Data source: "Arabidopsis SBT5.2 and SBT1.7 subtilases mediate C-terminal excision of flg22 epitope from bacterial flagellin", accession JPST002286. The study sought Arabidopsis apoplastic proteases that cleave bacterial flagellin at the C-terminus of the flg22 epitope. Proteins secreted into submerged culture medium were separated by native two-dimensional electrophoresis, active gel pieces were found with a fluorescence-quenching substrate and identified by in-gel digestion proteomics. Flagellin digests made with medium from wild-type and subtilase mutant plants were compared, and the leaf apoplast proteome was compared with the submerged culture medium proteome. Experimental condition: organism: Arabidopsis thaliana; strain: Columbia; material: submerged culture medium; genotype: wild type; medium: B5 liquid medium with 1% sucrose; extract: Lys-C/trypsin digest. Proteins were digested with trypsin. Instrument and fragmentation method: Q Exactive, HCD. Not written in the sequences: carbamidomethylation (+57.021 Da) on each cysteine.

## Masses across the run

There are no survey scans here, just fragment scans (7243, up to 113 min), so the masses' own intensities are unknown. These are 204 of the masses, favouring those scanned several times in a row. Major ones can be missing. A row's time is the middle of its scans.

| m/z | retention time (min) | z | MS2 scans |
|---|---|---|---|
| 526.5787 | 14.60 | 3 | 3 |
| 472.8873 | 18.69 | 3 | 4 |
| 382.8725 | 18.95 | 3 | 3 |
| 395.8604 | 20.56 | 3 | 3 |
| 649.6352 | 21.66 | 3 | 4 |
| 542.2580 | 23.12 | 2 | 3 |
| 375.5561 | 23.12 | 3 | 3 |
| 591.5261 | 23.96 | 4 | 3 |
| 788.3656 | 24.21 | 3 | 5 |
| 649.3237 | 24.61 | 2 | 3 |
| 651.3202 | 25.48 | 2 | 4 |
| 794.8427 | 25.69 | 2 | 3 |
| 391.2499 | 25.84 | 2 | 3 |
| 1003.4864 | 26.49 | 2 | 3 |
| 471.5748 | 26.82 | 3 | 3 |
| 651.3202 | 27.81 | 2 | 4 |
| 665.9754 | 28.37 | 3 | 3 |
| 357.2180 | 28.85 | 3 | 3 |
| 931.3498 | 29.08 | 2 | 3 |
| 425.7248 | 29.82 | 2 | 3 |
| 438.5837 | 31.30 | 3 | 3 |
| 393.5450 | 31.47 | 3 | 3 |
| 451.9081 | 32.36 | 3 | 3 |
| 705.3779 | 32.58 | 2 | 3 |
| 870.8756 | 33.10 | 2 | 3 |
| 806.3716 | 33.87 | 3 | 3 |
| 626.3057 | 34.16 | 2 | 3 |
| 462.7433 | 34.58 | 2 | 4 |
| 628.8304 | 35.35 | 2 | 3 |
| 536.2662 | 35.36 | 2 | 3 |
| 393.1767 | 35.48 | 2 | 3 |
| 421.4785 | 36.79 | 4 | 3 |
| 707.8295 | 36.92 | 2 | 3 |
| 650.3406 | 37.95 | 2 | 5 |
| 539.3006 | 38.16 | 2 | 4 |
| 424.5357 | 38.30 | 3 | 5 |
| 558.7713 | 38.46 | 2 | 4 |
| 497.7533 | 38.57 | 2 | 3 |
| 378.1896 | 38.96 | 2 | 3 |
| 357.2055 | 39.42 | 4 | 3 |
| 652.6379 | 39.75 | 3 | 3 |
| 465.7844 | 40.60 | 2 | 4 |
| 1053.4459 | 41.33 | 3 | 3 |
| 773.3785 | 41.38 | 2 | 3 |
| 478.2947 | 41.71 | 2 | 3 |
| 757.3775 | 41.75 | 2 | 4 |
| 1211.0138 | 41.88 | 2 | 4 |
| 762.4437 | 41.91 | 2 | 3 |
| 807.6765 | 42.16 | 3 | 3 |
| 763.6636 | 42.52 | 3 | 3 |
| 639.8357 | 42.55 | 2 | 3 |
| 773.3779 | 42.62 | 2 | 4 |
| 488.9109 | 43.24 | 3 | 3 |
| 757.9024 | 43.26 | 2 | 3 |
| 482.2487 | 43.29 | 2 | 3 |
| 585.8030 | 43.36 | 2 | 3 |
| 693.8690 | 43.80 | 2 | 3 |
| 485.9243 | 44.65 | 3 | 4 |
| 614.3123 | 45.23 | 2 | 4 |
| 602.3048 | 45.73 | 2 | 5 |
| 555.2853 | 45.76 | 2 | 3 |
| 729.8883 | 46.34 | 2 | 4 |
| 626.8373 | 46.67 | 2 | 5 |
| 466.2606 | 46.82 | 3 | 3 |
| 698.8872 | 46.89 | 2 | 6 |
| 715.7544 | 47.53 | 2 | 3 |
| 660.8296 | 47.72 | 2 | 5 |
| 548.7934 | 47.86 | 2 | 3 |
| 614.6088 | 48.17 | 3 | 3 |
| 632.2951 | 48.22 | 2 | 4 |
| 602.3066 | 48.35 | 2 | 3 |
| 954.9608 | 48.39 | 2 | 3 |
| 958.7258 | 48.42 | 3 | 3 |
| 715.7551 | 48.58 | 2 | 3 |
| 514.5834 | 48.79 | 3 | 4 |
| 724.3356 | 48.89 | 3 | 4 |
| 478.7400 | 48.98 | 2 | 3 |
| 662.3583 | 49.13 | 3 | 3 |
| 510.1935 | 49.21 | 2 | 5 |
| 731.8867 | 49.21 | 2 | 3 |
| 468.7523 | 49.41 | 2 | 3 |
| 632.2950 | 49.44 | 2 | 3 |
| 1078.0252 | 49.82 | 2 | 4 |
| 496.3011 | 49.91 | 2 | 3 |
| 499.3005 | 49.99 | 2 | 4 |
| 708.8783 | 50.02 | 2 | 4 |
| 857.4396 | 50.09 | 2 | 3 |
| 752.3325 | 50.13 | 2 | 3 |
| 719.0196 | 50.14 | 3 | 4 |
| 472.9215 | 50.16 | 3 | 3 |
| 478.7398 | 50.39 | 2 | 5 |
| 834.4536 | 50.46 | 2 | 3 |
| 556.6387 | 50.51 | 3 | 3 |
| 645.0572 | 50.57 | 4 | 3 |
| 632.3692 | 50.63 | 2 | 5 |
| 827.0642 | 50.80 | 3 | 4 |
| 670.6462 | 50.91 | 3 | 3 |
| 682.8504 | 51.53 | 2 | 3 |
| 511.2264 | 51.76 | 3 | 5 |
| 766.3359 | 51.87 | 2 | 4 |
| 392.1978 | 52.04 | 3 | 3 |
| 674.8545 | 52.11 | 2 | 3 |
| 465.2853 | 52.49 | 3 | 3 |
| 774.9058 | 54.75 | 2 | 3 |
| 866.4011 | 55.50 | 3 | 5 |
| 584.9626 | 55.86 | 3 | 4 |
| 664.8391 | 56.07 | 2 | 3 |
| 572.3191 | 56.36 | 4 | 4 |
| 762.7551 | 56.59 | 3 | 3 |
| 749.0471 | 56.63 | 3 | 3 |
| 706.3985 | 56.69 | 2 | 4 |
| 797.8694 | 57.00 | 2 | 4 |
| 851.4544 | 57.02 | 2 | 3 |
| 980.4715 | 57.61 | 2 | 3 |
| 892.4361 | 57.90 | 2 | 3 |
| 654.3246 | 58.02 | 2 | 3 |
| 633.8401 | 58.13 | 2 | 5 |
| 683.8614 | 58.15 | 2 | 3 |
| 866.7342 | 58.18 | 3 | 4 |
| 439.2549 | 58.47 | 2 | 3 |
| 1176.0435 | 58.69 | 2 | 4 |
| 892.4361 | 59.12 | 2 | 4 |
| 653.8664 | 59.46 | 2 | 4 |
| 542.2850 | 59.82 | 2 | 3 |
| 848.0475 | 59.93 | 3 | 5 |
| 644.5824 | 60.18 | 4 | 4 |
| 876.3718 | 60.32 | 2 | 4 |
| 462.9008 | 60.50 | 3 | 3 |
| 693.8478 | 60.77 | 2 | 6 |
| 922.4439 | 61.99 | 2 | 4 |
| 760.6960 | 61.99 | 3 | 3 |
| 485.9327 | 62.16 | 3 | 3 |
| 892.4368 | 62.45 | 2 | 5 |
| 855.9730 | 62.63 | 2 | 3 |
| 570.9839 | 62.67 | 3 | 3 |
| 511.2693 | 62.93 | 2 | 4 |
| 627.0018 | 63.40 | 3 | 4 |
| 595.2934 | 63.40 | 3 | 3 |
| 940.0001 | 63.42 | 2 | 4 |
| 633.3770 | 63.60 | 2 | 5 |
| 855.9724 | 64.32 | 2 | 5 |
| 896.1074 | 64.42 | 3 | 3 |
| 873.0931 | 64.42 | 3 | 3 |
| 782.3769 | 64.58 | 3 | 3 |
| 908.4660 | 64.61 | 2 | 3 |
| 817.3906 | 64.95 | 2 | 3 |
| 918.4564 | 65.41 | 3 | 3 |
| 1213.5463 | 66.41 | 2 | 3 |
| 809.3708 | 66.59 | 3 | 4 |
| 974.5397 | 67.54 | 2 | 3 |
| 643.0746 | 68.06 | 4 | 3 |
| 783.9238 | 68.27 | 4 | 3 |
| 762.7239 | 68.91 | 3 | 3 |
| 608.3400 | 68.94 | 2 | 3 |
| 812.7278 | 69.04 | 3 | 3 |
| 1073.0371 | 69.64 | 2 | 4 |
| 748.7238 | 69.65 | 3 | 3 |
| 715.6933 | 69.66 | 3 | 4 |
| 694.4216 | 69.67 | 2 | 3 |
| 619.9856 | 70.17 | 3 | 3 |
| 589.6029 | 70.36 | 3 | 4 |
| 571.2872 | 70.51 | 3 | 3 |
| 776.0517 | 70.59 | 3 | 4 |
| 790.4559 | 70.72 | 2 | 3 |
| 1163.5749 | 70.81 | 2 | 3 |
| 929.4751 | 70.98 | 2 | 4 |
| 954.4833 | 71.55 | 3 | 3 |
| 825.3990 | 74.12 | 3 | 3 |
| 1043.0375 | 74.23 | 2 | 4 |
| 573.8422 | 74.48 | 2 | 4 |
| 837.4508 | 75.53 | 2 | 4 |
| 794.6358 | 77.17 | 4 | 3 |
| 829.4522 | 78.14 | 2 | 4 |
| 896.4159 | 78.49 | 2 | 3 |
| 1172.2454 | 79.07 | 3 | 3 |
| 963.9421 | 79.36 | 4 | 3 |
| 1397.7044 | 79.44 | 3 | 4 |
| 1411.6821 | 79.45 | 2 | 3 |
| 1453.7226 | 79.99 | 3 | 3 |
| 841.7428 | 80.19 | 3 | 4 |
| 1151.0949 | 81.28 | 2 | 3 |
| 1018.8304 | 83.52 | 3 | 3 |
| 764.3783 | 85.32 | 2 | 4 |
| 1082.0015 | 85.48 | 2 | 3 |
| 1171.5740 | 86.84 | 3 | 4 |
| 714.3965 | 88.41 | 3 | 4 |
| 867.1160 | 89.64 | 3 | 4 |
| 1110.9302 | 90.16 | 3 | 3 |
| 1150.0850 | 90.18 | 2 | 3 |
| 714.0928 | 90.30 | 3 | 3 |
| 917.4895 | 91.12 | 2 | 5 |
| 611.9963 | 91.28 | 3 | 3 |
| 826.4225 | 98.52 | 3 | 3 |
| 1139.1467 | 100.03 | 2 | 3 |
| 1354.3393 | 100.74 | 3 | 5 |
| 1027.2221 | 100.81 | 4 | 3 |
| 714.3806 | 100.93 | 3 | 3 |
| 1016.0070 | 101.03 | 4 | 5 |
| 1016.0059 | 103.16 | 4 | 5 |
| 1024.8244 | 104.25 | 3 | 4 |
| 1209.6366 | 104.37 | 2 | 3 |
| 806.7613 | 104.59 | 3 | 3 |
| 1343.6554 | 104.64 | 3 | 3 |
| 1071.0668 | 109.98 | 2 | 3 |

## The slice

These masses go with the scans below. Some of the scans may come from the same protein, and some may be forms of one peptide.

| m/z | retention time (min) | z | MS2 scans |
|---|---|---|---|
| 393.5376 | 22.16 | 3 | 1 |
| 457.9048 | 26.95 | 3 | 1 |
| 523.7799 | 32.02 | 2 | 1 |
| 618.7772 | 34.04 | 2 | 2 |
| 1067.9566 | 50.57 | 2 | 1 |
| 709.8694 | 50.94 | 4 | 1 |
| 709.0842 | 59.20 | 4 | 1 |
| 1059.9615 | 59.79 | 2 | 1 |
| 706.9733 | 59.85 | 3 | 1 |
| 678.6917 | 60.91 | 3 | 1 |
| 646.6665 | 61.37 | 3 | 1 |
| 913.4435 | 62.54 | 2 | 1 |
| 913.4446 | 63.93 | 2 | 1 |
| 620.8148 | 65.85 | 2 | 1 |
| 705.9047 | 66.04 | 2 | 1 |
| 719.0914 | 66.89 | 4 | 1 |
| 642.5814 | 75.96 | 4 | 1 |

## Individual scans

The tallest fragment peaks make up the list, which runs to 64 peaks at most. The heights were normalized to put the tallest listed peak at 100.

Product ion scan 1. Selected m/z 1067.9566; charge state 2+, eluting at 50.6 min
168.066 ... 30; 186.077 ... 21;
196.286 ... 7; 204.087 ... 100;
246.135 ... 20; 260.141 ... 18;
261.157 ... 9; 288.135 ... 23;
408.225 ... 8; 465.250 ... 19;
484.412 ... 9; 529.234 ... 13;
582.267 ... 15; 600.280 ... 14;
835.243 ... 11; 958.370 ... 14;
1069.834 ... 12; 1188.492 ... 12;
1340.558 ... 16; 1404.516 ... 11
Peptide call: TWTSAALTDETACM[Oxidation]DGFGGK - 0.90
Source protein: Pectinesterase inhibitor 7 (PMEI7, Q9SB37, Arabidopsis thaliana)
Fragment ions: 261.157 -> y3; 408.225 -> y4; 465.250 -> y5; 958.370 -> y9; 1404.516 -> y13; 288.135 -> b2; 529.234 -> b5-H2O; 600.280 -> b6-H2O; 260.141 -> a2

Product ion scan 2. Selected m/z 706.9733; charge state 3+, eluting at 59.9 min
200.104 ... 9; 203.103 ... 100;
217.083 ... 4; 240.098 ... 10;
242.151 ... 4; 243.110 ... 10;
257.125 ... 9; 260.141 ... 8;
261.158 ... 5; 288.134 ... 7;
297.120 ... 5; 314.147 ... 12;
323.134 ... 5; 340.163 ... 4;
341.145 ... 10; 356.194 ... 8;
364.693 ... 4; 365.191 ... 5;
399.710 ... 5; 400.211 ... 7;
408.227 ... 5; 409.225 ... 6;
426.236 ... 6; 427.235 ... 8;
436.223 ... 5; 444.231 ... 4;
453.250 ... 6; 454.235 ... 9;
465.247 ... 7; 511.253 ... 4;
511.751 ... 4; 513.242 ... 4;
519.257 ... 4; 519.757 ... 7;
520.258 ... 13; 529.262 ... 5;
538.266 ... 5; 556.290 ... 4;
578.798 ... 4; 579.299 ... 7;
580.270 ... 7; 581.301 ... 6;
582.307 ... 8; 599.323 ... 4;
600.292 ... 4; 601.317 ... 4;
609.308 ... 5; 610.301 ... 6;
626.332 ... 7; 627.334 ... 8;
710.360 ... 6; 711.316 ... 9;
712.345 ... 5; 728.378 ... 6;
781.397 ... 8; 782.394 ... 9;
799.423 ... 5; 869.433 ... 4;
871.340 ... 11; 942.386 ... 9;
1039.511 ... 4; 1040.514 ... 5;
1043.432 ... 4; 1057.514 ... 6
Relative to scan 1, this peptide measures about 16.00 Da lighter. The peaks in common include scan 1's b2, y3, y4 and y5. Moved by the same mass: that scan's y9 to 942.386.
Peptide call: TWTSAALTDETACMDGFGGK - 0.90
Source protein: Pectinesterase inhibitor 7 (PMEI7, Q9SB37, Arabidopsis thaliana)
Fragment ions: 261.158 -> y3; 408.227 -> y4; 465.247 -> y5; 580.270 -> y6; 711.316 -> y7; 871.340 -> y8; 942.386 -> y9; 1043.432 -> y10; 288.134 -> b2; 260.141 -> a2

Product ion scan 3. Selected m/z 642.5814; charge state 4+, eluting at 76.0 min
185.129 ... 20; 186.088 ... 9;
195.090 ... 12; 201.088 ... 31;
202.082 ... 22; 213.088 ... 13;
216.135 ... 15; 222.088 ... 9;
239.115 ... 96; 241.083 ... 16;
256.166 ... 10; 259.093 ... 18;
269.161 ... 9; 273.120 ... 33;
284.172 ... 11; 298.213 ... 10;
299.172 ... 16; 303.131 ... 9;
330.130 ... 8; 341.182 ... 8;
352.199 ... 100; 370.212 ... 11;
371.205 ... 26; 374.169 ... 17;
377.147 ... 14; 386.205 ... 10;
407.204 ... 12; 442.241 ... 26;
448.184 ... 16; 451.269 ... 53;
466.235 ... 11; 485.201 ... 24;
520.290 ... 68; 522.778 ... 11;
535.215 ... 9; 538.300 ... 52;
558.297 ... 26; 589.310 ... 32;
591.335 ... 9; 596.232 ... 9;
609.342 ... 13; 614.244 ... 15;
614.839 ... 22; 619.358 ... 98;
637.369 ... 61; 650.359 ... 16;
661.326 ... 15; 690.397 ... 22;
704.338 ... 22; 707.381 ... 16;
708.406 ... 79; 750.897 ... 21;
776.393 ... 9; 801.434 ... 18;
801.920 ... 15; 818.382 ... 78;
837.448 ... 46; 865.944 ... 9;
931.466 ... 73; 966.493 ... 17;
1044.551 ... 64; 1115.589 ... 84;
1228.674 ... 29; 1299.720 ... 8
Peptide call: THIVSVAEETSNALALINDFASKH - 0.99
Source protein: Pectinesterase inhibitor 7 (PMEI7, Q9SB37, Arabidopsis thaliana)
Fragment ions: 284.172 -> y2; 371.205 -> y3; 442.241 -> y4; 589.310 -> y5; 704.338 -> y6; 818.382 -> y7; 931.466 -> y8; 466.235 -> y8²⁺; 1044.551 -> y9; 522.778 -> y9²⁺; 1115.589 -> y10; 558.297 -> y10²⁺; 1228.674 -> y11; 614.839 -> y11²⁺; 1299.720 -> y12; 650.359 -> y12²⁺; 707.381 -> y13²⁺; 750.897 -> y14²⁺; 865.944 -> y16²⁺; 239.115 -> b2; 352.199 -> b3; 451.269 -> b4; 538.300 -> b5; 637.369 -> b6; 708.406 -> b7; 837.448 -> b8; 966.493 -> b9; 520.290 -> b5-H2O; 619.358 -> b6-H2O; 690.397 -> b7-H2O; 661.326 -> b13-H2O²⁺; 185.129 -> internal-AL; 186.088 -> internal-NA; 201.088 -> internal-AE; 202.082 -> internal-SN; 216.135 -> internal-SK; 241.083 -> internal-EE-H2O; 256.166 -> internal-ALA; 259.093 -> internal-EE; 273.120 -> internal-SNA; 298.213 -> internal-LAL; 299.172 -> internal-NAL; 303.131 -> internal-TSN; 330.130 -> internal-AEE; 370.212 -> internal-NALA; 374.169 -> internal-TSNA; 377.147 -> internal-NDF; 386.205 -> internal-SNAL; 448.184 -> internal-NDFA

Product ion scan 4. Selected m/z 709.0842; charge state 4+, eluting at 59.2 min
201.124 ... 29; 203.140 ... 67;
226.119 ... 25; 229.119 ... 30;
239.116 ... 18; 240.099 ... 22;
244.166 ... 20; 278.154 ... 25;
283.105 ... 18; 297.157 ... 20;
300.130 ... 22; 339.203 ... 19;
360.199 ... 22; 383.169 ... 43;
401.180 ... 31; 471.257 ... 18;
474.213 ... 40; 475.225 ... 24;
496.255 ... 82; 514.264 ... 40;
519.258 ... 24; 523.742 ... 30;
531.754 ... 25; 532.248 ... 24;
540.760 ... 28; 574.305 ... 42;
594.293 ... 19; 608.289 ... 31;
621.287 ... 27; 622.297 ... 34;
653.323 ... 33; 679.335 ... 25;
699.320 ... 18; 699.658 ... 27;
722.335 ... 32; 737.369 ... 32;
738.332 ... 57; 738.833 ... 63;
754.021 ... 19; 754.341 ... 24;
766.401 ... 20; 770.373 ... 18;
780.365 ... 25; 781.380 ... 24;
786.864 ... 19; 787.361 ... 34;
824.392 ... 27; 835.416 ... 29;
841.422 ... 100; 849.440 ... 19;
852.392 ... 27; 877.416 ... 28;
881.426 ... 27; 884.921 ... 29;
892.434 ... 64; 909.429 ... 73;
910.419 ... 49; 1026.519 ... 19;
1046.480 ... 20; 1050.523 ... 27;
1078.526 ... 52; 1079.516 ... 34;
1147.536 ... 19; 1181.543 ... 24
Peptide call: RAMDFTLGWHMEPITHGDYPQAMK picked at isotope +1 - 0.99
Source protein: Probable inactive beta-glucosidase 25 (BGLU25, O82772, Arabidopsis thaliana)
Fragment ions: 278.154 -> y2; 574.305 -> y5; 737.369 -> y6; 852.392 -> y7; 909.429 -> y8; 1046.480 -> y9; 523.742 -> y9²⁺; 1147.536 -> y10; 679.335 -> y12²⁺; 474.213 -> b4; 621.287 -> b5; 722.335 -> b6; 835.416 -> b7; 892.434 -> b8; 1078.526 -> b9; 608.289 -> b10²⁺; 738.332 -> b12²⁺; 786.864 -> b13²⁺; 699.320 -> b18³⁺; 622.297 -> y11-NH3²⁺; 884.921 -> b15-H2O²⁺; 1050.523 -> a9; 297.157 -> internal-PQA; 699.658 -> b18³⁺ 13C; 738.833 -> b12²⁺ 13C; 787.361 -> b13²⁺ 13C

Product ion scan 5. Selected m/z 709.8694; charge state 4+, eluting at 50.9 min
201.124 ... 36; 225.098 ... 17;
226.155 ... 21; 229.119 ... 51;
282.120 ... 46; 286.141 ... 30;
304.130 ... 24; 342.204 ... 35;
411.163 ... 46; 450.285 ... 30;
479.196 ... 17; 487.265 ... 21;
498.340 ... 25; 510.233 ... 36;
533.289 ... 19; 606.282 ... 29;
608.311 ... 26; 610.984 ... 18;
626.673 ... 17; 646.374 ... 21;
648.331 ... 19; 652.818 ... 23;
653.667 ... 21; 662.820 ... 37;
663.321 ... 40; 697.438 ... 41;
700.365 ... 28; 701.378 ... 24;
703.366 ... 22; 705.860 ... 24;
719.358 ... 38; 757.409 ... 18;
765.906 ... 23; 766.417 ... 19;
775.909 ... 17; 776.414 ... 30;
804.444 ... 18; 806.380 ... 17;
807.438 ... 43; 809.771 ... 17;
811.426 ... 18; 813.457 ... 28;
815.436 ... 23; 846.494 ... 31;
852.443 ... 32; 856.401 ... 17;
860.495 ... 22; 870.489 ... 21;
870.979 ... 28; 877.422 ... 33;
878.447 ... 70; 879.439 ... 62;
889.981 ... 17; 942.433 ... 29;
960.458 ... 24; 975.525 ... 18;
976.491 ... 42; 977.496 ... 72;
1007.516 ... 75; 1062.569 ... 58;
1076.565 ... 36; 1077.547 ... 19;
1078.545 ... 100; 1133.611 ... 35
Peptide call: SGHEVYTVSHNLLLAHAEAVEEFRK - 0.90
Source protein: Probable inactive beta-glucosidase 25 (BGLU25, O82772, Arabidopsis thaliana)
Fragment ions: 450.285 -> y3; 807.438 -> y6; 1007.516 -> y8; 1078.545 -> y9; 608.311 -> y10²⁺; 700.365 -> y12²⁺; 813.457 -> y14²⁺; 870.489 -> y15²⁺; 776.414 -> y20³⁺; 852.443 -> y22³⁺; 282.120 -> b3; 411.163 -> b4; 510.233 -> b5; 960.458 -> b9; 606.282 -> b11²⁺; 662.820 -> b12²⁺; 719.358 -> b13²⁺; 775.909 -> b14²⁺; 811.426 -> b15²⁺; 653.667 -> b18³⁺; 804.444 -> y14-H2O²⁺; 942.433 -> b9-H2O; 663.321 -> b12²⁺ 13C
Probably mixed in: VEIVVAETGWASR [z=2] - 229.119 -> b2; 342.204 -> b3; 806.380 -> y7; 877.422 -> y8; 976.491 -> y9

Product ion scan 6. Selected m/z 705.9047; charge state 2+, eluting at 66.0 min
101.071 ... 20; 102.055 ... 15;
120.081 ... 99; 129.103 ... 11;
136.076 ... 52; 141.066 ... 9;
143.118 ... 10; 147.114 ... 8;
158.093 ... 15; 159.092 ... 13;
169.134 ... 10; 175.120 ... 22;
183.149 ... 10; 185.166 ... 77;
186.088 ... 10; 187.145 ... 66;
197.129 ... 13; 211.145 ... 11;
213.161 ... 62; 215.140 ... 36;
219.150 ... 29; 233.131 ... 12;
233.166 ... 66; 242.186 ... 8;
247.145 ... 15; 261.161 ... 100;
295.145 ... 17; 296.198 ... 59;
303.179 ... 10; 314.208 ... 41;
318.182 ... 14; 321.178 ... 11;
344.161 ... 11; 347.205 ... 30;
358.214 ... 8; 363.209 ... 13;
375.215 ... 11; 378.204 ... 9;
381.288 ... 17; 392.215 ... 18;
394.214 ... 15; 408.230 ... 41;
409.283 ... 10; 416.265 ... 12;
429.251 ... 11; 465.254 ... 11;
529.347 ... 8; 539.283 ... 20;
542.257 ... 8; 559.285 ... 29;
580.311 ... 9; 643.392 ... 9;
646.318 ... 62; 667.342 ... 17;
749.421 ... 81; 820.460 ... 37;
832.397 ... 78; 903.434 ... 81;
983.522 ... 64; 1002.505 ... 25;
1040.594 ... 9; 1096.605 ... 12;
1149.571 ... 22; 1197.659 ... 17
Peptide call: unknown
A peptide near this m/z would explain some peaks: IFFVAWSPDTAR [z=2] - 175.120 -> y1; 261.161 -> b2; 347.205 -> y3; 408.230 -> b3; 559.285 -> y5; 646.318 -> y6; 832.397 -> y7; 903.434 -> y8; 1002.505 -> y9; 1149.571 -> y10

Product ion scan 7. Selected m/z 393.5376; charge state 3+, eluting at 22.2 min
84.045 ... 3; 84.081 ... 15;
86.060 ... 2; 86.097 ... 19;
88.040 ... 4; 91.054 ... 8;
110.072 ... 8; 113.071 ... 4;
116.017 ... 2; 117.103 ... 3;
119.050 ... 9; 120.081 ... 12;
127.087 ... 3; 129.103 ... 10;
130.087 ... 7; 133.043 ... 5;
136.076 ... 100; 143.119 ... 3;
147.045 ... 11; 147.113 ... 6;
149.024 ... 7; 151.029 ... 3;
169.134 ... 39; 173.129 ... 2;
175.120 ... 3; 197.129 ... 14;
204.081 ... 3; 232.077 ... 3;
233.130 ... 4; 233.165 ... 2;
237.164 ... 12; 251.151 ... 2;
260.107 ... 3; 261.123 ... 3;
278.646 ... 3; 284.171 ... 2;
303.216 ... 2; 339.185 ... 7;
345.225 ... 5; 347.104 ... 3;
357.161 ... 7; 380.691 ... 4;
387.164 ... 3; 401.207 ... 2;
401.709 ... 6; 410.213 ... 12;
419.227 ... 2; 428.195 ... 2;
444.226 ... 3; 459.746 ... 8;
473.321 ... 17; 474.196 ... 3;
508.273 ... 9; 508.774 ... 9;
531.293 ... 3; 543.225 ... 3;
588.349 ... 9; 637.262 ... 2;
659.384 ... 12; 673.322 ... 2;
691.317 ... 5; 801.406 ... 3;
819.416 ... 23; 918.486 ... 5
Peptide call: YPVCADGLRK - 0.99
Source protein: Probable inactive beta-glucosidase 25 (BGLU25, O82772, Arabidopsis thaliana)
Fragment ions: 147.113 -> y1; 303.216 -> y2; 473.321 -> y4; 237.164 -> y4²⁺; 588.349 -> y5; 659.384 -> y6; 819.416 -> y7; 410.213 -> y7²⁺; 918.486 -> y8; 459.746 -> y8²⁺; 508.273 -> y9²⁺; 339.185 -> y9³⁺; 261.123 -> b2; 129.103 -> y1-H2O; 130.087 -> y1-NH3; 801.406 -> y7-H2O; 401.207 -> y7-H2O²⁺; 233.130 -> a2; 169.134 -> internal-PV-CO; 197.129 -> internal-PV; 204.081 -> internal-CA-CO; 232.077 -> internal-CA; 260.107 -> internal-VC; 347.104 -> internal-CAD; 357.161 -> internal-PVC; 428.195 -> internal-PVCA; 543.225 -> internal-PVCAD; 84.081 -> immonium K-NH3; 86.097 -> immonium L/I; 88.040 -> immonium D; 133.043 -> immonium C(cam); 136.076 -> immonium Y; 508.774 -> y9²⁺ 13C

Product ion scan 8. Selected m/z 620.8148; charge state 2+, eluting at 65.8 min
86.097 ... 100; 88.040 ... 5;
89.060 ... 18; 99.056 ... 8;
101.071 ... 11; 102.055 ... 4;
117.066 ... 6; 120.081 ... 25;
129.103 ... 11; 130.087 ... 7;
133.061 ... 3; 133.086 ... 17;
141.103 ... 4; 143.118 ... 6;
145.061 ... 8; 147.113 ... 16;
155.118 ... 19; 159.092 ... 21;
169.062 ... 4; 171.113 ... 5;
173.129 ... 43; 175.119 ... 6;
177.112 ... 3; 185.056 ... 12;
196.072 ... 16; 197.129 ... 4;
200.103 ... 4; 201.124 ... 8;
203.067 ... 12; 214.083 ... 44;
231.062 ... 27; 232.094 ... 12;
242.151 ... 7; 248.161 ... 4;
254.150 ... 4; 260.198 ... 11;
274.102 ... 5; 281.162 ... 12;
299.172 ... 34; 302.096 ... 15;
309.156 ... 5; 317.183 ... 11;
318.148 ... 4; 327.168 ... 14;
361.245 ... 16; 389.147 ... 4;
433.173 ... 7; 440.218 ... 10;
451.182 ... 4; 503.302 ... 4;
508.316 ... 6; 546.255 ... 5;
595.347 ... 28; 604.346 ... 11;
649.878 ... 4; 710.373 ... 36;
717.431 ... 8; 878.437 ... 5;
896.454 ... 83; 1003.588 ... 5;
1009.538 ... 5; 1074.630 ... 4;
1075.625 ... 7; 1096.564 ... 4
Peptide call: GSSIWDSFTLK - 0.99
Source protein: Probable inactive beta-glucosidase 25 (BGLU25, O82772, Arabidopsis thaliana)
Fragment ions: 147.113 -> y1; 260.198 -> y2; 361.245 -> y3; 508.316 -> y4; 595.347 -> y5; 710.373 -> y6; 896.454 -> y7; 1009.538 -> y8; 1096.564 -> y9; 145.061 -> b2; 232.094 -> b3; 129.103 -> y1-H2O; 130.087 -> y1-NH3; 878.437 -> y7-H2O; 440.218 -> y7-NH3²⁺; 214.083 -> b3-H2O; 327.168 -> b4-H2O; 117.066 -> a2; 173.129 -> internal-SI-CO; 185.056 -> internal-DS-H2O; 201.124 -> internal-SI; 203.067 -> internal-DS; 389.147 -> internal-WDS; 451.182 -> internal-DSFT; 86.097 -> immonium L/I; 88.040 -> immonium D; 120.081 -> immonium F; 159.092 -> immonium W

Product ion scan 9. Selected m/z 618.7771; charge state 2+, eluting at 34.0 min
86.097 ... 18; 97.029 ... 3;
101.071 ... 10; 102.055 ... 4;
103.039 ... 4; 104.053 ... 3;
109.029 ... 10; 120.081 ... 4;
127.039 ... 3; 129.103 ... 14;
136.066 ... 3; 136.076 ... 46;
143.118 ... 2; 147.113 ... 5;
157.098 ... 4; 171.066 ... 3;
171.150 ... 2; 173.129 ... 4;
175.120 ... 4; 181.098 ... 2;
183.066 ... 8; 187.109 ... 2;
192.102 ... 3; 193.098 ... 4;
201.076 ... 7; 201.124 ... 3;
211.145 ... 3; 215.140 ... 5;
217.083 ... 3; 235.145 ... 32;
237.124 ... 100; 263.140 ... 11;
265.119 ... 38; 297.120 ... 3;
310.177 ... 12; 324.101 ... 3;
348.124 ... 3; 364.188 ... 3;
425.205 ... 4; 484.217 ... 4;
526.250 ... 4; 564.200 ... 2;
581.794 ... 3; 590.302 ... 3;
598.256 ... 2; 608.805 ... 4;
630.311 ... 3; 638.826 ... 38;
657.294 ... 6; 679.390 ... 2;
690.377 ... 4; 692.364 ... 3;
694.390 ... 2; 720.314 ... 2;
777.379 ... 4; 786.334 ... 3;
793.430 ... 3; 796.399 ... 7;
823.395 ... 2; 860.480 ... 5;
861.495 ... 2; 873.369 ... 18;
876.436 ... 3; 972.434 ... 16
Peptide call: TYVSEMTDYK - 0.99
Source protein: Pectinesterase inhibitor 7 (PMEI7, Q9SB37, Arabidopsis thaliana)
Fragment ions: 147.113 -> y1; 310.177 -> y2; 425.205 -> y3; 526.250 -> y4; 657.294 -> y5; 786.334 -> y6; 873.369 -> y7; 972.434 -> y8; 265.119 -> b2; 364.188 -> b3; 129.103 -> y1-H2O; 237.124 -> a2; 187.109 -> internal-VS; 217.083 -> internal-SE; 235.145 -> internal-YV-CO; 263.140 -> internal-YV; 348.124 -> internal-SEM; 102.055 -> immonium E; 104.053 -> immonium M; 136.076 -> immonium Y

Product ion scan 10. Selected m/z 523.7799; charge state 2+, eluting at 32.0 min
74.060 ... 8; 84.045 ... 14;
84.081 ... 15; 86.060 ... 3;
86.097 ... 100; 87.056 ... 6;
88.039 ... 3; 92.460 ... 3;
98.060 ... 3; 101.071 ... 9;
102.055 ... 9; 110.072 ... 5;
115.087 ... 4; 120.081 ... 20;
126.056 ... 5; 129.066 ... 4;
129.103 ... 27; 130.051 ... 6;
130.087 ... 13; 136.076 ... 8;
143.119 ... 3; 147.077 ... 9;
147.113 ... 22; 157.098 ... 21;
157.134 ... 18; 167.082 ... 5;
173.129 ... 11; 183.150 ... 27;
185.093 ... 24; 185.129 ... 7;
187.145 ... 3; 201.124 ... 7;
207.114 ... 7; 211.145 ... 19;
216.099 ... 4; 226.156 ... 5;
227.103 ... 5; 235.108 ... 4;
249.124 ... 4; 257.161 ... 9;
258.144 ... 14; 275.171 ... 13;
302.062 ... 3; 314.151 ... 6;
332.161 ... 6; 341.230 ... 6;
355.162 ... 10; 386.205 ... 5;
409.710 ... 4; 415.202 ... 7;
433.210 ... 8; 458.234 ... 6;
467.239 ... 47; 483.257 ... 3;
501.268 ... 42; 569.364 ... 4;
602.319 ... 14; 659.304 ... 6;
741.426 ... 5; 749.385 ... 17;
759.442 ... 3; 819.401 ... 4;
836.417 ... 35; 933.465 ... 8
Peptide call: LPSFTPEQK - 0.99
Source protein: Probable inactive beta-glucosidase 25 (BGLU25, O82772, Arabidopsis thaliana)
Fragment ions: 147.113 -> y1; 275.171 -> y2; 501.268 -> y4; 602.319 -> y5; 749.385 -> y6; 836.417 -> y7; 933.465 -> y8; 467.239 -> y8²⁺; 211.145 -> b2; 129.103 -> y1-H2O; 130.087 -> y1-NH3; 257.161 -> y2-H2O; 258.144 -> y2-NH3; 386.205 -> y3-H2O; 483.257 -> y4-H2O; 409.710 -> y7-H2O²⁺; 458.234 -> y8-H2O²⁺; 183.150 -> a2; 157.098 -> internal-PS-CO; 167.082 -> internal-PS-H2O; 185.093 -> internal-PS; 207.114 -> internal-SF-CO; 227.103 -> internal-PE; 235.108 -> internal-SF; 249.124 -> internal-FT; 314.151 -> internal-PSF-H2O; 332.161 -> internal-PSF; 355.162 -> internal-PEQ; 433.210 -> internal-PSFT; 659.304 -> internal-PSFTPE; 74.060 -> immonium T; 84.045 -> immonium E-H2O; 84.081 -> immonium K-NH3; 86.097 -> immonium L/I; 101.071 -> immonium Q; 102.055 -> immonium E; 120.081 -> immonium F

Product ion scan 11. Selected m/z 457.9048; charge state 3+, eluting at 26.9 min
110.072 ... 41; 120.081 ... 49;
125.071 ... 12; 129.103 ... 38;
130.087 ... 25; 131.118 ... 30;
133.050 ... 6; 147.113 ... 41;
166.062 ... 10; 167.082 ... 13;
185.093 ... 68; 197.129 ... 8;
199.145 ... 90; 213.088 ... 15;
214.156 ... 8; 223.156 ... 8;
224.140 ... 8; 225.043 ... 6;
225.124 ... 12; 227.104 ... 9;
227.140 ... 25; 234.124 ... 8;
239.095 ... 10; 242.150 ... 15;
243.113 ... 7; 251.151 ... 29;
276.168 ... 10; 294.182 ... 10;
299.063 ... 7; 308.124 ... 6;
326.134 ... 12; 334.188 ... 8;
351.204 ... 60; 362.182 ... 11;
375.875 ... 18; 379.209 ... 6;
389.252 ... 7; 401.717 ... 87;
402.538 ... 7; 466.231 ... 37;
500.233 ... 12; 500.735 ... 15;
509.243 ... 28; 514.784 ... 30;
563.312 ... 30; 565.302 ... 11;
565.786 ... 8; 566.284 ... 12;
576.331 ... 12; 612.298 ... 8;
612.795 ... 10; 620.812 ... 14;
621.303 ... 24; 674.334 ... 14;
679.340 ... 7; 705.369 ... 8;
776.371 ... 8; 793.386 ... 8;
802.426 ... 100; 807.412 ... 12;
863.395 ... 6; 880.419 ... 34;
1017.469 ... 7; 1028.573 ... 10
Peptide call: LQLHSNNVDGFK - 0.99
Source protein: Probable inactive beta-glucosidase 25 (BGLU25, O82772, Arabidopsis thaliana)
Fragment ions: 147.113 -> y1; 294.182 -> y2; 351.204 -> y3; 466.231 -> y4; 565.302 -> y5; 679.340 -> y6; 793.386 -> y7; 880.419 -> y8; 1017.469 -> y9; 509.243 -> y9²⁺; 565.786 -> y10²⁺; 242.150 -> b2; 807.412 -> b7; 129.103 -> y1-H2O; 130.087 -> y1-NH3; 863.395 -> y8-NH3; 500.233 -> y9-H2O²⁺; 620.812 -> y11-H2O²⁺; 621.303 -> y11-NH3²⁺; 224.140 -> b2-H2O; 225.124 -> b2-NH3; 214.156 -> a2; 379.209 -> internal-QLH; 110.072 -> immonium H; 120.081 -> immonium F

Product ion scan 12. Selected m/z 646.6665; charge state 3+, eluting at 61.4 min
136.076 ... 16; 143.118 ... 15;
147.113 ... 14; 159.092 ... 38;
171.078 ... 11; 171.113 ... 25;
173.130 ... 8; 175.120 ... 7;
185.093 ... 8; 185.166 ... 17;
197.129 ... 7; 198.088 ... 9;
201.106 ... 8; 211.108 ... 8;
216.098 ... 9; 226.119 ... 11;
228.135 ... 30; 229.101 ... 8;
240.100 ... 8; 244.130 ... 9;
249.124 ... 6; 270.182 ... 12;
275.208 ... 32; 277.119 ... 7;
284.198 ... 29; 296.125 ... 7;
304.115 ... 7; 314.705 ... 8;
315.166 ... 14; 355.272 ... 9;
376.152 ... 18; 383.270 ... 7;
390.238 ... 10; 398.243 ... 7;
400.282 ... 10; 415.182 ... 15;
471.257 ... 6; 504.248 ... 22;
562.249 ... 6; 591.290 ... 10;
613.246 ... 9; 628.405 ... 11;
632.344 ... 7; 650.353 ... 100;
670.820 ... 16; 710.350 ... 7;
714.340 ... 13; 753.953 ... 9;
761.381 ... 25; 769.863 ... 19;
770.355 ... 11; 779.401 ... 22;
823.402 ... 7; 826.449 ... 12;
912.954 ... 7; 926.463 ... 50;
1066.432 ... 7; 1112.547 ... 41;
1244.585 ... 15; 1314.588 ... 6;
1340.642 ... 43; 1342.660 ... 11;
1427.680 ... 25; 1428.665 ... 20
Peptide call: IGIVQSPMWFEPYDKK - 0.99
Source protein: Probable inactive beta-glucosidase 25 (BGLU25, O82772, Arabidopsis thaliana)
Fragment ions: 147.113 -> y1; 275.208 -> y2; 390.238 -> y3; 650.353 -> y5; 779.401 -> y6; 926.463 -> y7; 1112.547 -> y8; 1340.642 -> y10; 670.820 -> y10²⁺; 1427.680 -> y11; 714.340 -> y11²⁺; 912.954 -> y15²⁺; 171.113 -> b2; 284.198 -> b3; 383.270 -> b4; 826.449 -> b8; 632.344 -> y5-H2O; 761.381 -> y6-H2O; 769.863 -> y12-NH3²⁺; 143.118 -> a2; 355.272 -> a4; 185.093 -> internal-SP; 198.088 -> internal-QS-H2O; 201.106 -> internal-PM-CO; 216.098 -> internal-QS; 228.135 -> internal-VQ; 229.101 -> internal-PM; 244.130 -> internal-DK; 249.124 -> internal-FE-CO; 270.182 -> internal-GIV; 277.119 -> internal-FE; 315.166 -> internal-VQS; 376.152 -> internal-PYD; 398.243 -> internal-GIVQ; 415.182 -> internal-PMW; 504.248 -> internal-PYDK; 562.249 -> internal-PMWF; 136.076 -> immonium Y; 159.092 -> immonium W

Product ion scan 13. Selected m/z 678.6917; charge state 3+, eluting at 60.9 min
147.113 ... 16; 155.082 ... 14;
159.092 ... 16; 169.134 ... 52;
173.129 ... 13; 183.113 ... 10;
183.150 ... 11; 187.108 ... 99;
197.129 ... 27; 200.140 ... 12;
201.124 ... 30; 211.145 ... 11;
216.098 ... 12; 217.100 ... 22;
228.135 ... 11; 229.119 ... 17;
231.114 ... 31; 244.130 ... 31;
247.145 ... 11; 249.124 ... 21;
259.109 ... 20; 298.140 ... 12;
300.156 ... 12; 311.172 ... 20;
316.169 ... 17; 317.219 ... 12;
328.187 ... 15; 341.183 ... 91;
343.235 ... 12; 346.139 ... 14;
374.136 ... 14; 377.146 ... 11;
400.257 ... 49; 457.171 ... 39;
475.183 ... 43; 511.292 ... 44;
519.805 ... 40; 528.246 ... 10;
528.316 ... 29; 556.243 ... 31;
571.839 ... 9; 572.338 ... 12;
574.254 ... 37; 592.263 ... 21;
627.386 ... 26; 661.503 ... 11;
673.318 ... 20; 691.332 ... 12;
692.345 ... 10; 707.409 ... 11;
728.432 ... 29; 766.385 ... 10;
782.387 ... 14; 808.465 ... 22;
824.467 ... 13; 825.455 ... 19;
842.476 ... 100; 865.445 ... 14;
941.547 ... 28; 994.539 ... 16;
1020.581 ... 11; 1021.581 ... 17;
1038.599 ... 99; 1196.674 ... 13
Peptide call: EFDTVVFSAPVNTVQGPVK - 0.99
Source protein: Peptidyl-prolyl cis-trans isomerase C (ppiC-1, Q880X2, Pseudomonas syringae)
Fragment ions: 147.113 -> y1; 343.235 -> y3; 400.257 -> y4; 528.316 -> y5; 627.386 -> y6; 728.432 -> y7; 842.476 -> y8; 941.547 -> y9; 1038.599 -> y10; 519.805 -> y10²⁺; 1196.674 -> y12; 592.263 -> b5; 691.332 -> b6; 511.292 -> y5-NH3; 824.467 -> y8-H2O; 825.455 -> y8-NH3; 1020.581 -> y10-H2O; 259.109 -> b2-H2O; 374.136 -> b3-H2O; 475.183 -> b4-H2O; 574.254 -> b5-H2O; 673.318 -> b6-H2O; 249.124 -> a2; 155.082 -> internal-GP; 169.134 -> internal-PV-CO; 173.129 -> internal-TV-CO; 183.113 -> internal-TV-H2O; 197.129 -> internal-PV; 200.140 -> internal-VQ-CO; 201.124 -> internal-TV; 216.098 -> internal-NT; 228.135 -> internal-VQ; 247.145 -> internal-VF; 311.172 -> internal-PVN

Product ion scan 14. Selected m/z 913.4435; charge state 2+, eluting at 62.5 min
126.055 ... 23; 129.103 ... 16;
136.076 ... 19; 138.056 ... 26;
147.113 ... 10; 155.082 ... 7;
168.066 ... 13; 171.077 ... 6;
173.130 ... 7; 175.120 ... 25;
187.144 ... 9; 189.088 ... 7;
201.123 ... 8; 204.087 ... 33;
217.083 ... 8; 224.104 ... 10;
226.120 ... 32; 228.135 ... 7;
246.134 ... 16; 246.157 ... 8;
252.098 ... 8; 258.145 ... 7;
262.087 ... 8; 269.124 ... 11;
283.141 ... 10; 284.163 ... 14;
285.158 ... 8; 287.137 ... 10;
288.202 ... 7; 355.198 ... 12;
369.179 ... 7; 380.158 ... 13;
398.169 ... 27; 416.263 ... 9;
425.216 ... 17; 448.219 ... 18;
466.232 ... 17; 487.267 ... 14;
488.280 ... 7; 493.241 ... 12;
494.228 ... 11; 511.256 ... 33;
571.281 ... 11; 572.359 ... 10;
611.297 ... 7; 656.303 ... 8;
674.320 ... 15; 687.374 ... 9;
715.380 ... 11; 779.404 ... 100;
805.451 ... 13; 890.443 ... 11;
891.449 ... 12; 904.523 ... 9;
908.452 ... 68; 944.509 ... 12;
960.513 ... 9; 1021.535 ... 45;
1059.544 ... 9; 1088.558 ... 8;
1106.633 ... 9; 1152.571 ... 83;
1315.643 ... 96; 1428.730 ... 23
Peptide call: DGPQLYMIEPSGISYR - 0.99
Source protein: Proteasome subunit alpha type-3 (PAG1, O23715, Arabidopsis thaliana)
Fragment ions: 175.120 -> y1; 425.216 -> y3; 779.404 -> y7; 908.452 -> y8; 1021.535 -> y9; 1152.571 -> y10; 1315.643 -> y11; 1428.730 -> y12; 398.169 -> b4; 511.256 -> b5; 674.320 -> b6; 890.443 -> y8-H2O; 252.098 -> b3-H2O; 380.158 -> b4-H2O; 493.241 -> b5-H2O; 494.228 -> b5-NH3; 656.303 -> b6-H2O; 155.082 -> internal-GP; 173.130 -> internal-IS-CO; 201.123 -> internal-IS; 226.120 -> internal-PQ; 258.145 -> internal-SGI; 283.141 -> internal-GPQ; 355.198 -> internal-PSGI; 136.076 -> immonium Y; 891.449 -> y8-H2O 13C

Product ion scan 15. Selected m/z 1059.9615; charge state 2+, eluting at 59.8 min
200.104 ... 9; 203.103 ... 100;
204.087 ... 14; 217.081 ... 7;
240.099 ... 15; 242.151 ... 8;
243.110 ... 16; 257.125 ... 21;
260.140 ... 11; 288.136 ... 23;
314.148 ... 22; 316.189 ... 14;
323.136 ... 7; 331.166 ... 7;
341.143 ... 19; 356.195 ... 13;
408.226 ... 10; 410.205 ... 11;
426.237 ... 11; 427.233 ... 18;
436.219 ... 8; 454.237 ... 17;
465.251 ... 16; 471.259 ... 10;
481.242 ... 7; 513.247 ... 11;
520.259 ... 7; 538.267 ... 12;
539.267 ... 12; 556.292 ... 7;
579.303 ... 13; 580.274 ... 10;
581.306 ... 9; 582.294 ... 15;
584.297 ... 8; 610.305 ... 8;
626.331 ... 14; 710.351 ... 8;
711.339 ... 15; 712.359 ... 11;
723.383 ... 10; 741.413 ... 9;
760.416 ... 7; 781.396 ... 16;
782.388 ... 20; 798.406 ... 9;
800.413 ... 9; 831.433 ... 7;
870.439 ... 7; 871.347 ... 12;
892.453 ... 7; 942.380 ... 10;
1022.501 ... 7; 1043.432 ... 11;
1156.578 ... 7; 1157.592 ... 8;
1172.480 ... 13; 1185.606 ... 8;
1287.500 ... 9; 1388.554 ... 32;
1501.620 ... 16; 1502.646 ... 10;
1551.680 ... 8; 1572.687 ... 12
Same neutral mass as scan 2, at another charge and at about the same time. The peaks in common include that scan's b2, y4, y5, y6, y8, y9 and y10.
Peptide call: TWTSAALTDETACMDGFGGK - 0.99
Source protein: Pectinesterase inhibitor 7 (PMEI7, Q9SB37, Arabidopsis thaliana)
Fragment ions: 408.226 -> y4; 465.251 -> y5; 580.274 -> y6; 871.347 -> y8; 942.380 -> y9; 1043.432 -> y10; 1172.480 -> y11; 1287.500 -> y12; 1388.554 -> y13; 1501.620 -> y14; 1572.687 -> y15; 288.136 -> b2; 260.140 -> a2

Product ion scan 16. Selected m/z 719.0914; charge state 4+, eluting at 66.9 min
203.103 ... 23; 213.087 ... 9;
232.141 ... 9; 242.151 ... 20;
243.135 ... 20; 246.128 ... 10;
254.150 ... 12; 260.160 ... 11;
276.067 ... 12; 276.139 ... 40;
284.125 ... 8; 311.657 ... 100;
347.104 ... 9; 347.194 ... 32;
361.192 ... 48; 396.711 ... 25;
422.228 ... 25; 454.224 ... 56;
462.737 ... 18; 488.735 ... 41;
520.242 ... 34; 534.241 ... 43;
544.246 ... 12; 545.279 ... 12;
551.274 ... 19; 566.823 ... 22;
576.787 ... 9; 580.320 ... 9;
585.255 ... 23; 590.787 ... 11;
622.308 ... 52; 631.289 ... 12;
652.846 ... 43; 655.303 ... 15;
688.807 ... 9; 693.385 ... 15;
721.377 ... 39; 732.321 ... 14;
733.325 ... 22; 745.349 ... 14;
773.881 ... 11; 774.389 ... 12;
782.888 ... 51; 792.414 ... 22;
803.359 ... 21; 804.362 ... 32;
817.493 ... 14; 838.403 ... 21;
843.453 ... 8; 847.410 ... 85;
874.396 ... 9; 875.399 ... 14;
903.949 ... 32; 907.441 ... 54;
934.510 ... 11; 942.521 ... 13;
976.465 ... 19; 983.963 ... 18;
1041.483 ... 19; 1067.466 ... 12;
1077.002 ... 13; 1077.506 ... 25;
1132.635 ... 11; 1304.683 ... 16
Peptide call: RQHEAVADCLEEMGDTVDRLSNSLK - 0.99
Source protein: Pectinesterase inhibitor 7 (PMEI7, Q9SB37, Arabidopsis thaliana)
Fragment ions: 817.493 -> y7; 1132.635 -> y10; 566.823 -> y10²⁺; 1304.683 -> y12; 652.846 -> y12²⁺; 782.888 -> y14²⁺; 847.410 -> y15²⁺; 903.949 -> y16²⁺; 983.963 -> y17²⁺; 1041.483 -> y18²⁺; 1077.002 -> y19²⁺; 422.228 -> b3; 551.274 -> b4; 276.139 -> b4²⁺; 622.308 -> b5; 311.657 -> b5²⁺; 721.377 -> b6; 361.192 -> b6²⁺; 792.414 -> b7; 396.711 -> b7²⁺; 907.441 -> b8; 454.224 -> b8²⁺; 1067.466 -> b9; 534.241 -> b9²⁺; 590.787 -> b10²⁺; 655.303 -> b11²⁺; 773.881 -> y14-H2O²⁺; 838.403 -> y15-H2O²⁺; 203.103 -> b3-NH3²⁺; 693.385 -> a6; 242.151 -> internal-AVA; 243.135 -> internal-LE; 276.067 -> internal-DC; 347.104 -> internal-ADC; 774.389 -> y14-H2O²⁺ 13C; 1077.506 -> y19²⁺ 13C

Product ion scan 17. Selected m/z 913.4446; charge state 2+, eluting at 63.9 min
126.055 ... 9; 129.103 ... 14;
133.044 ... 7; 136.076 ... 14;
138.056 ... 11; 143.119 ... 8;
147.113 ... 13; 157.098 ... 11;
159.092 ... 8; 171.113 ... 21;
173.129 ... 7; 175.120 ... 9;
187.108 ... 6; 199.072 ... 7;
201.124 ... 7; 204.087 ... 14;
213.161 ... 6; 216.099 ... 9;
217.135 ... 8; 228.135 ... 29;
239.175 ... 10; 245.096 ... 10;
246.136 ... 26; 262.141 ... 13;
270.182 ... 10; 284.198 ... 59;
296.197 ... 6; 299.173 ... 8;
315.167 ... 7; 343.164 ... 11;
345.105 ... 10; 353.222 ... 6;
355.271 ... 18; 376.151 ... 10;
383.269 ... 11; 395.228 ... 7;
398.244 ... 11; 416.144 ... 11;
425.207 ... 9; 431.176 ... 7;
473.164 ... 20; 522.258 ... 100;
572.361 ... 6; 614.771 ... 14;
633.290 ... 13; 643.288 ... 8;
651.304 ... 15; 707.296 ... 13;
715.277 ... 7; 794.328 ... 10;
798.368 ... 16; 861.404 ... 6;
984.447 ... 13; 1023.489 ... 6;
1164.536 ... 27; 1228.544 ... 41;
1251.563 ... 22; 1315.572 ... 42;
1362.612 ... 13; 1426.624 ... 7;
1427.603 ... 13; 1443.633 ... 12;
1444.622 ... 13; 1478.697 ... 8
Compared with scan 12, this peptide measures about 112.10 Da lighter. Shared peaks include scan 12's b2, b3, b4 and y1. Shifted by that mass, divided by the ion's charge: scan 12's y10 to 1228.544 (y9 here), y10²⁺ to 614.771 (y9²⁺ here), y11 to 1315.572 (y10 here).
Peptide call: IGIVQSPM[Oxidation]WFEPYDK - 0.99
Source protein: Probable inactive beta-glucosidase 25 (BGLU25, O82772, Arabidopsis thaliana)
Fragment ions: 147.113 -> y1; 262.141 -> y2; 425.207 -> y3; 522.258 -> y4; 651.304 -> y5; 798.368 -> y6; 984.447 -> y7; 1228.544 -> y9; 614.771 -> y9²⁺; 1315.572 -> y10; 1443.633 -> y11; 171.113 -> b2; 284.198 -> b3; 383.269 -> b4; 129.103 -> y1-H2O; 633.290 -> y5-H2O; 1164.536 -> y9-CH4SO; 1426.624 -> y11-NH3; 1478.697 -> y12-CH4SO; 143.119 -> a2; 355.271 -> a4; 213.161 -> internal-IV; 216.099 -> internal-QS; 228.135 -> internal-VQ; 245.096 -> internal-PM[Oxidation]; 270.182 -> internal-GIV; 315.167 -> internal-VQS; 376.151 -> internal-PYD; 398.244 -> internal-GIVQ; 431.176 -> internal-PM[Oxidation]W; 136.076 -> immonium Y; 159.092 -> immonium W

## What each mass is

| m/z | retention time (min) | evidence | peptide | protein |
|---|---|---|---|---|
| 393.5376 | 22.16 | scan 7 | YPVCADGLRK | BGLU25 |
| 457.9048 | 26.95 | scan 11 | LQLHSNNVDGFK | BGLU25 |
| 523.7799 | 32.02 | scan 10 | LPSFTPEQK | BGLU25 |
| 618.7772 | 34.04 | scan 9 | TYVSEMTDYK | PMEI7 |
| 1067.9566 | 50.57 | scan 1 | TWTSAALTDETACM[Oxidation]DGFGGK | PMEI7 |
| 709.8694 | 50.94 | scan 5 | SGHEVYTVSHNLLLAHAEAVEEFRK | BGLU25 |
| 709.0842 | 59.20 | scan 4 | RAMDFTLGWHMEPITHGDYPQAMK picked at isotope +1 | BGLU25 |
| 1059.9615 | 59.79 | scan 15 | TWTSAALTDETACMDGFGGK | PMEI7 |
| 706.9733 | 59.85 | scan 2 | TWTSAALTDETACMDGFGGK | PMEI7 |
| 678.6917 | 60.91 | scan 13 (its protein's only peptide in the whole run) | EFDTVVFSAPVNTVQGPVK | ppiC-1 (rests on one peptide) |
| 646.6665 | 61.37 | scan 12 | IGIVQSPMWFEPYDKK | BGLU25 |
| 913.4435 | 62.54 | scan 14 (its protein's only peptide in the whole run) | DGPQLYMIEPSGISYR | PAG1 (rests on one peptide) |
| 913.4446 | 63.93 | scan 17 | IGIVQSPM[Oxidation]WFEPYDK | BGLU25 |
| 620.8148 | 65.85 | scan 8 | GSSIWDSFTLK | BGLU25 |
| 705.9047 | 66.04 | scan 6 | unknown | - |
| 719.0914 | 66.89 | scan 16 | RQHEAVADCLEEMGDTVDRLSNSLK | PMEI7 |
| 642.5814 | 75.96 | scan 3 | THIVSVAEETSNALALINDFASKH | PMEI7 |

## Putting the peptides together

- Scans 1, 2, 3, 9, 15 and 16: 4 peptides of Pectinesterase inhibitor 7 (PMEI7, Q9SB37, Arabidopsis thaliana). These scans cover residues 86-95, 100-124, 147-166 and 178-201 of its 201 residues.
- Scans 4, 5, 7, 8, 10, 11, 12 and 17: 8 peptides of Probable inactive beta-glucosidase 25 (BGLU25, O82772, Arabidopsis thaliana). These scans cover residues 64-74, 235-259, 268-283, 295-318, 325-333, 372-383 and 393-402 of its 531 residues.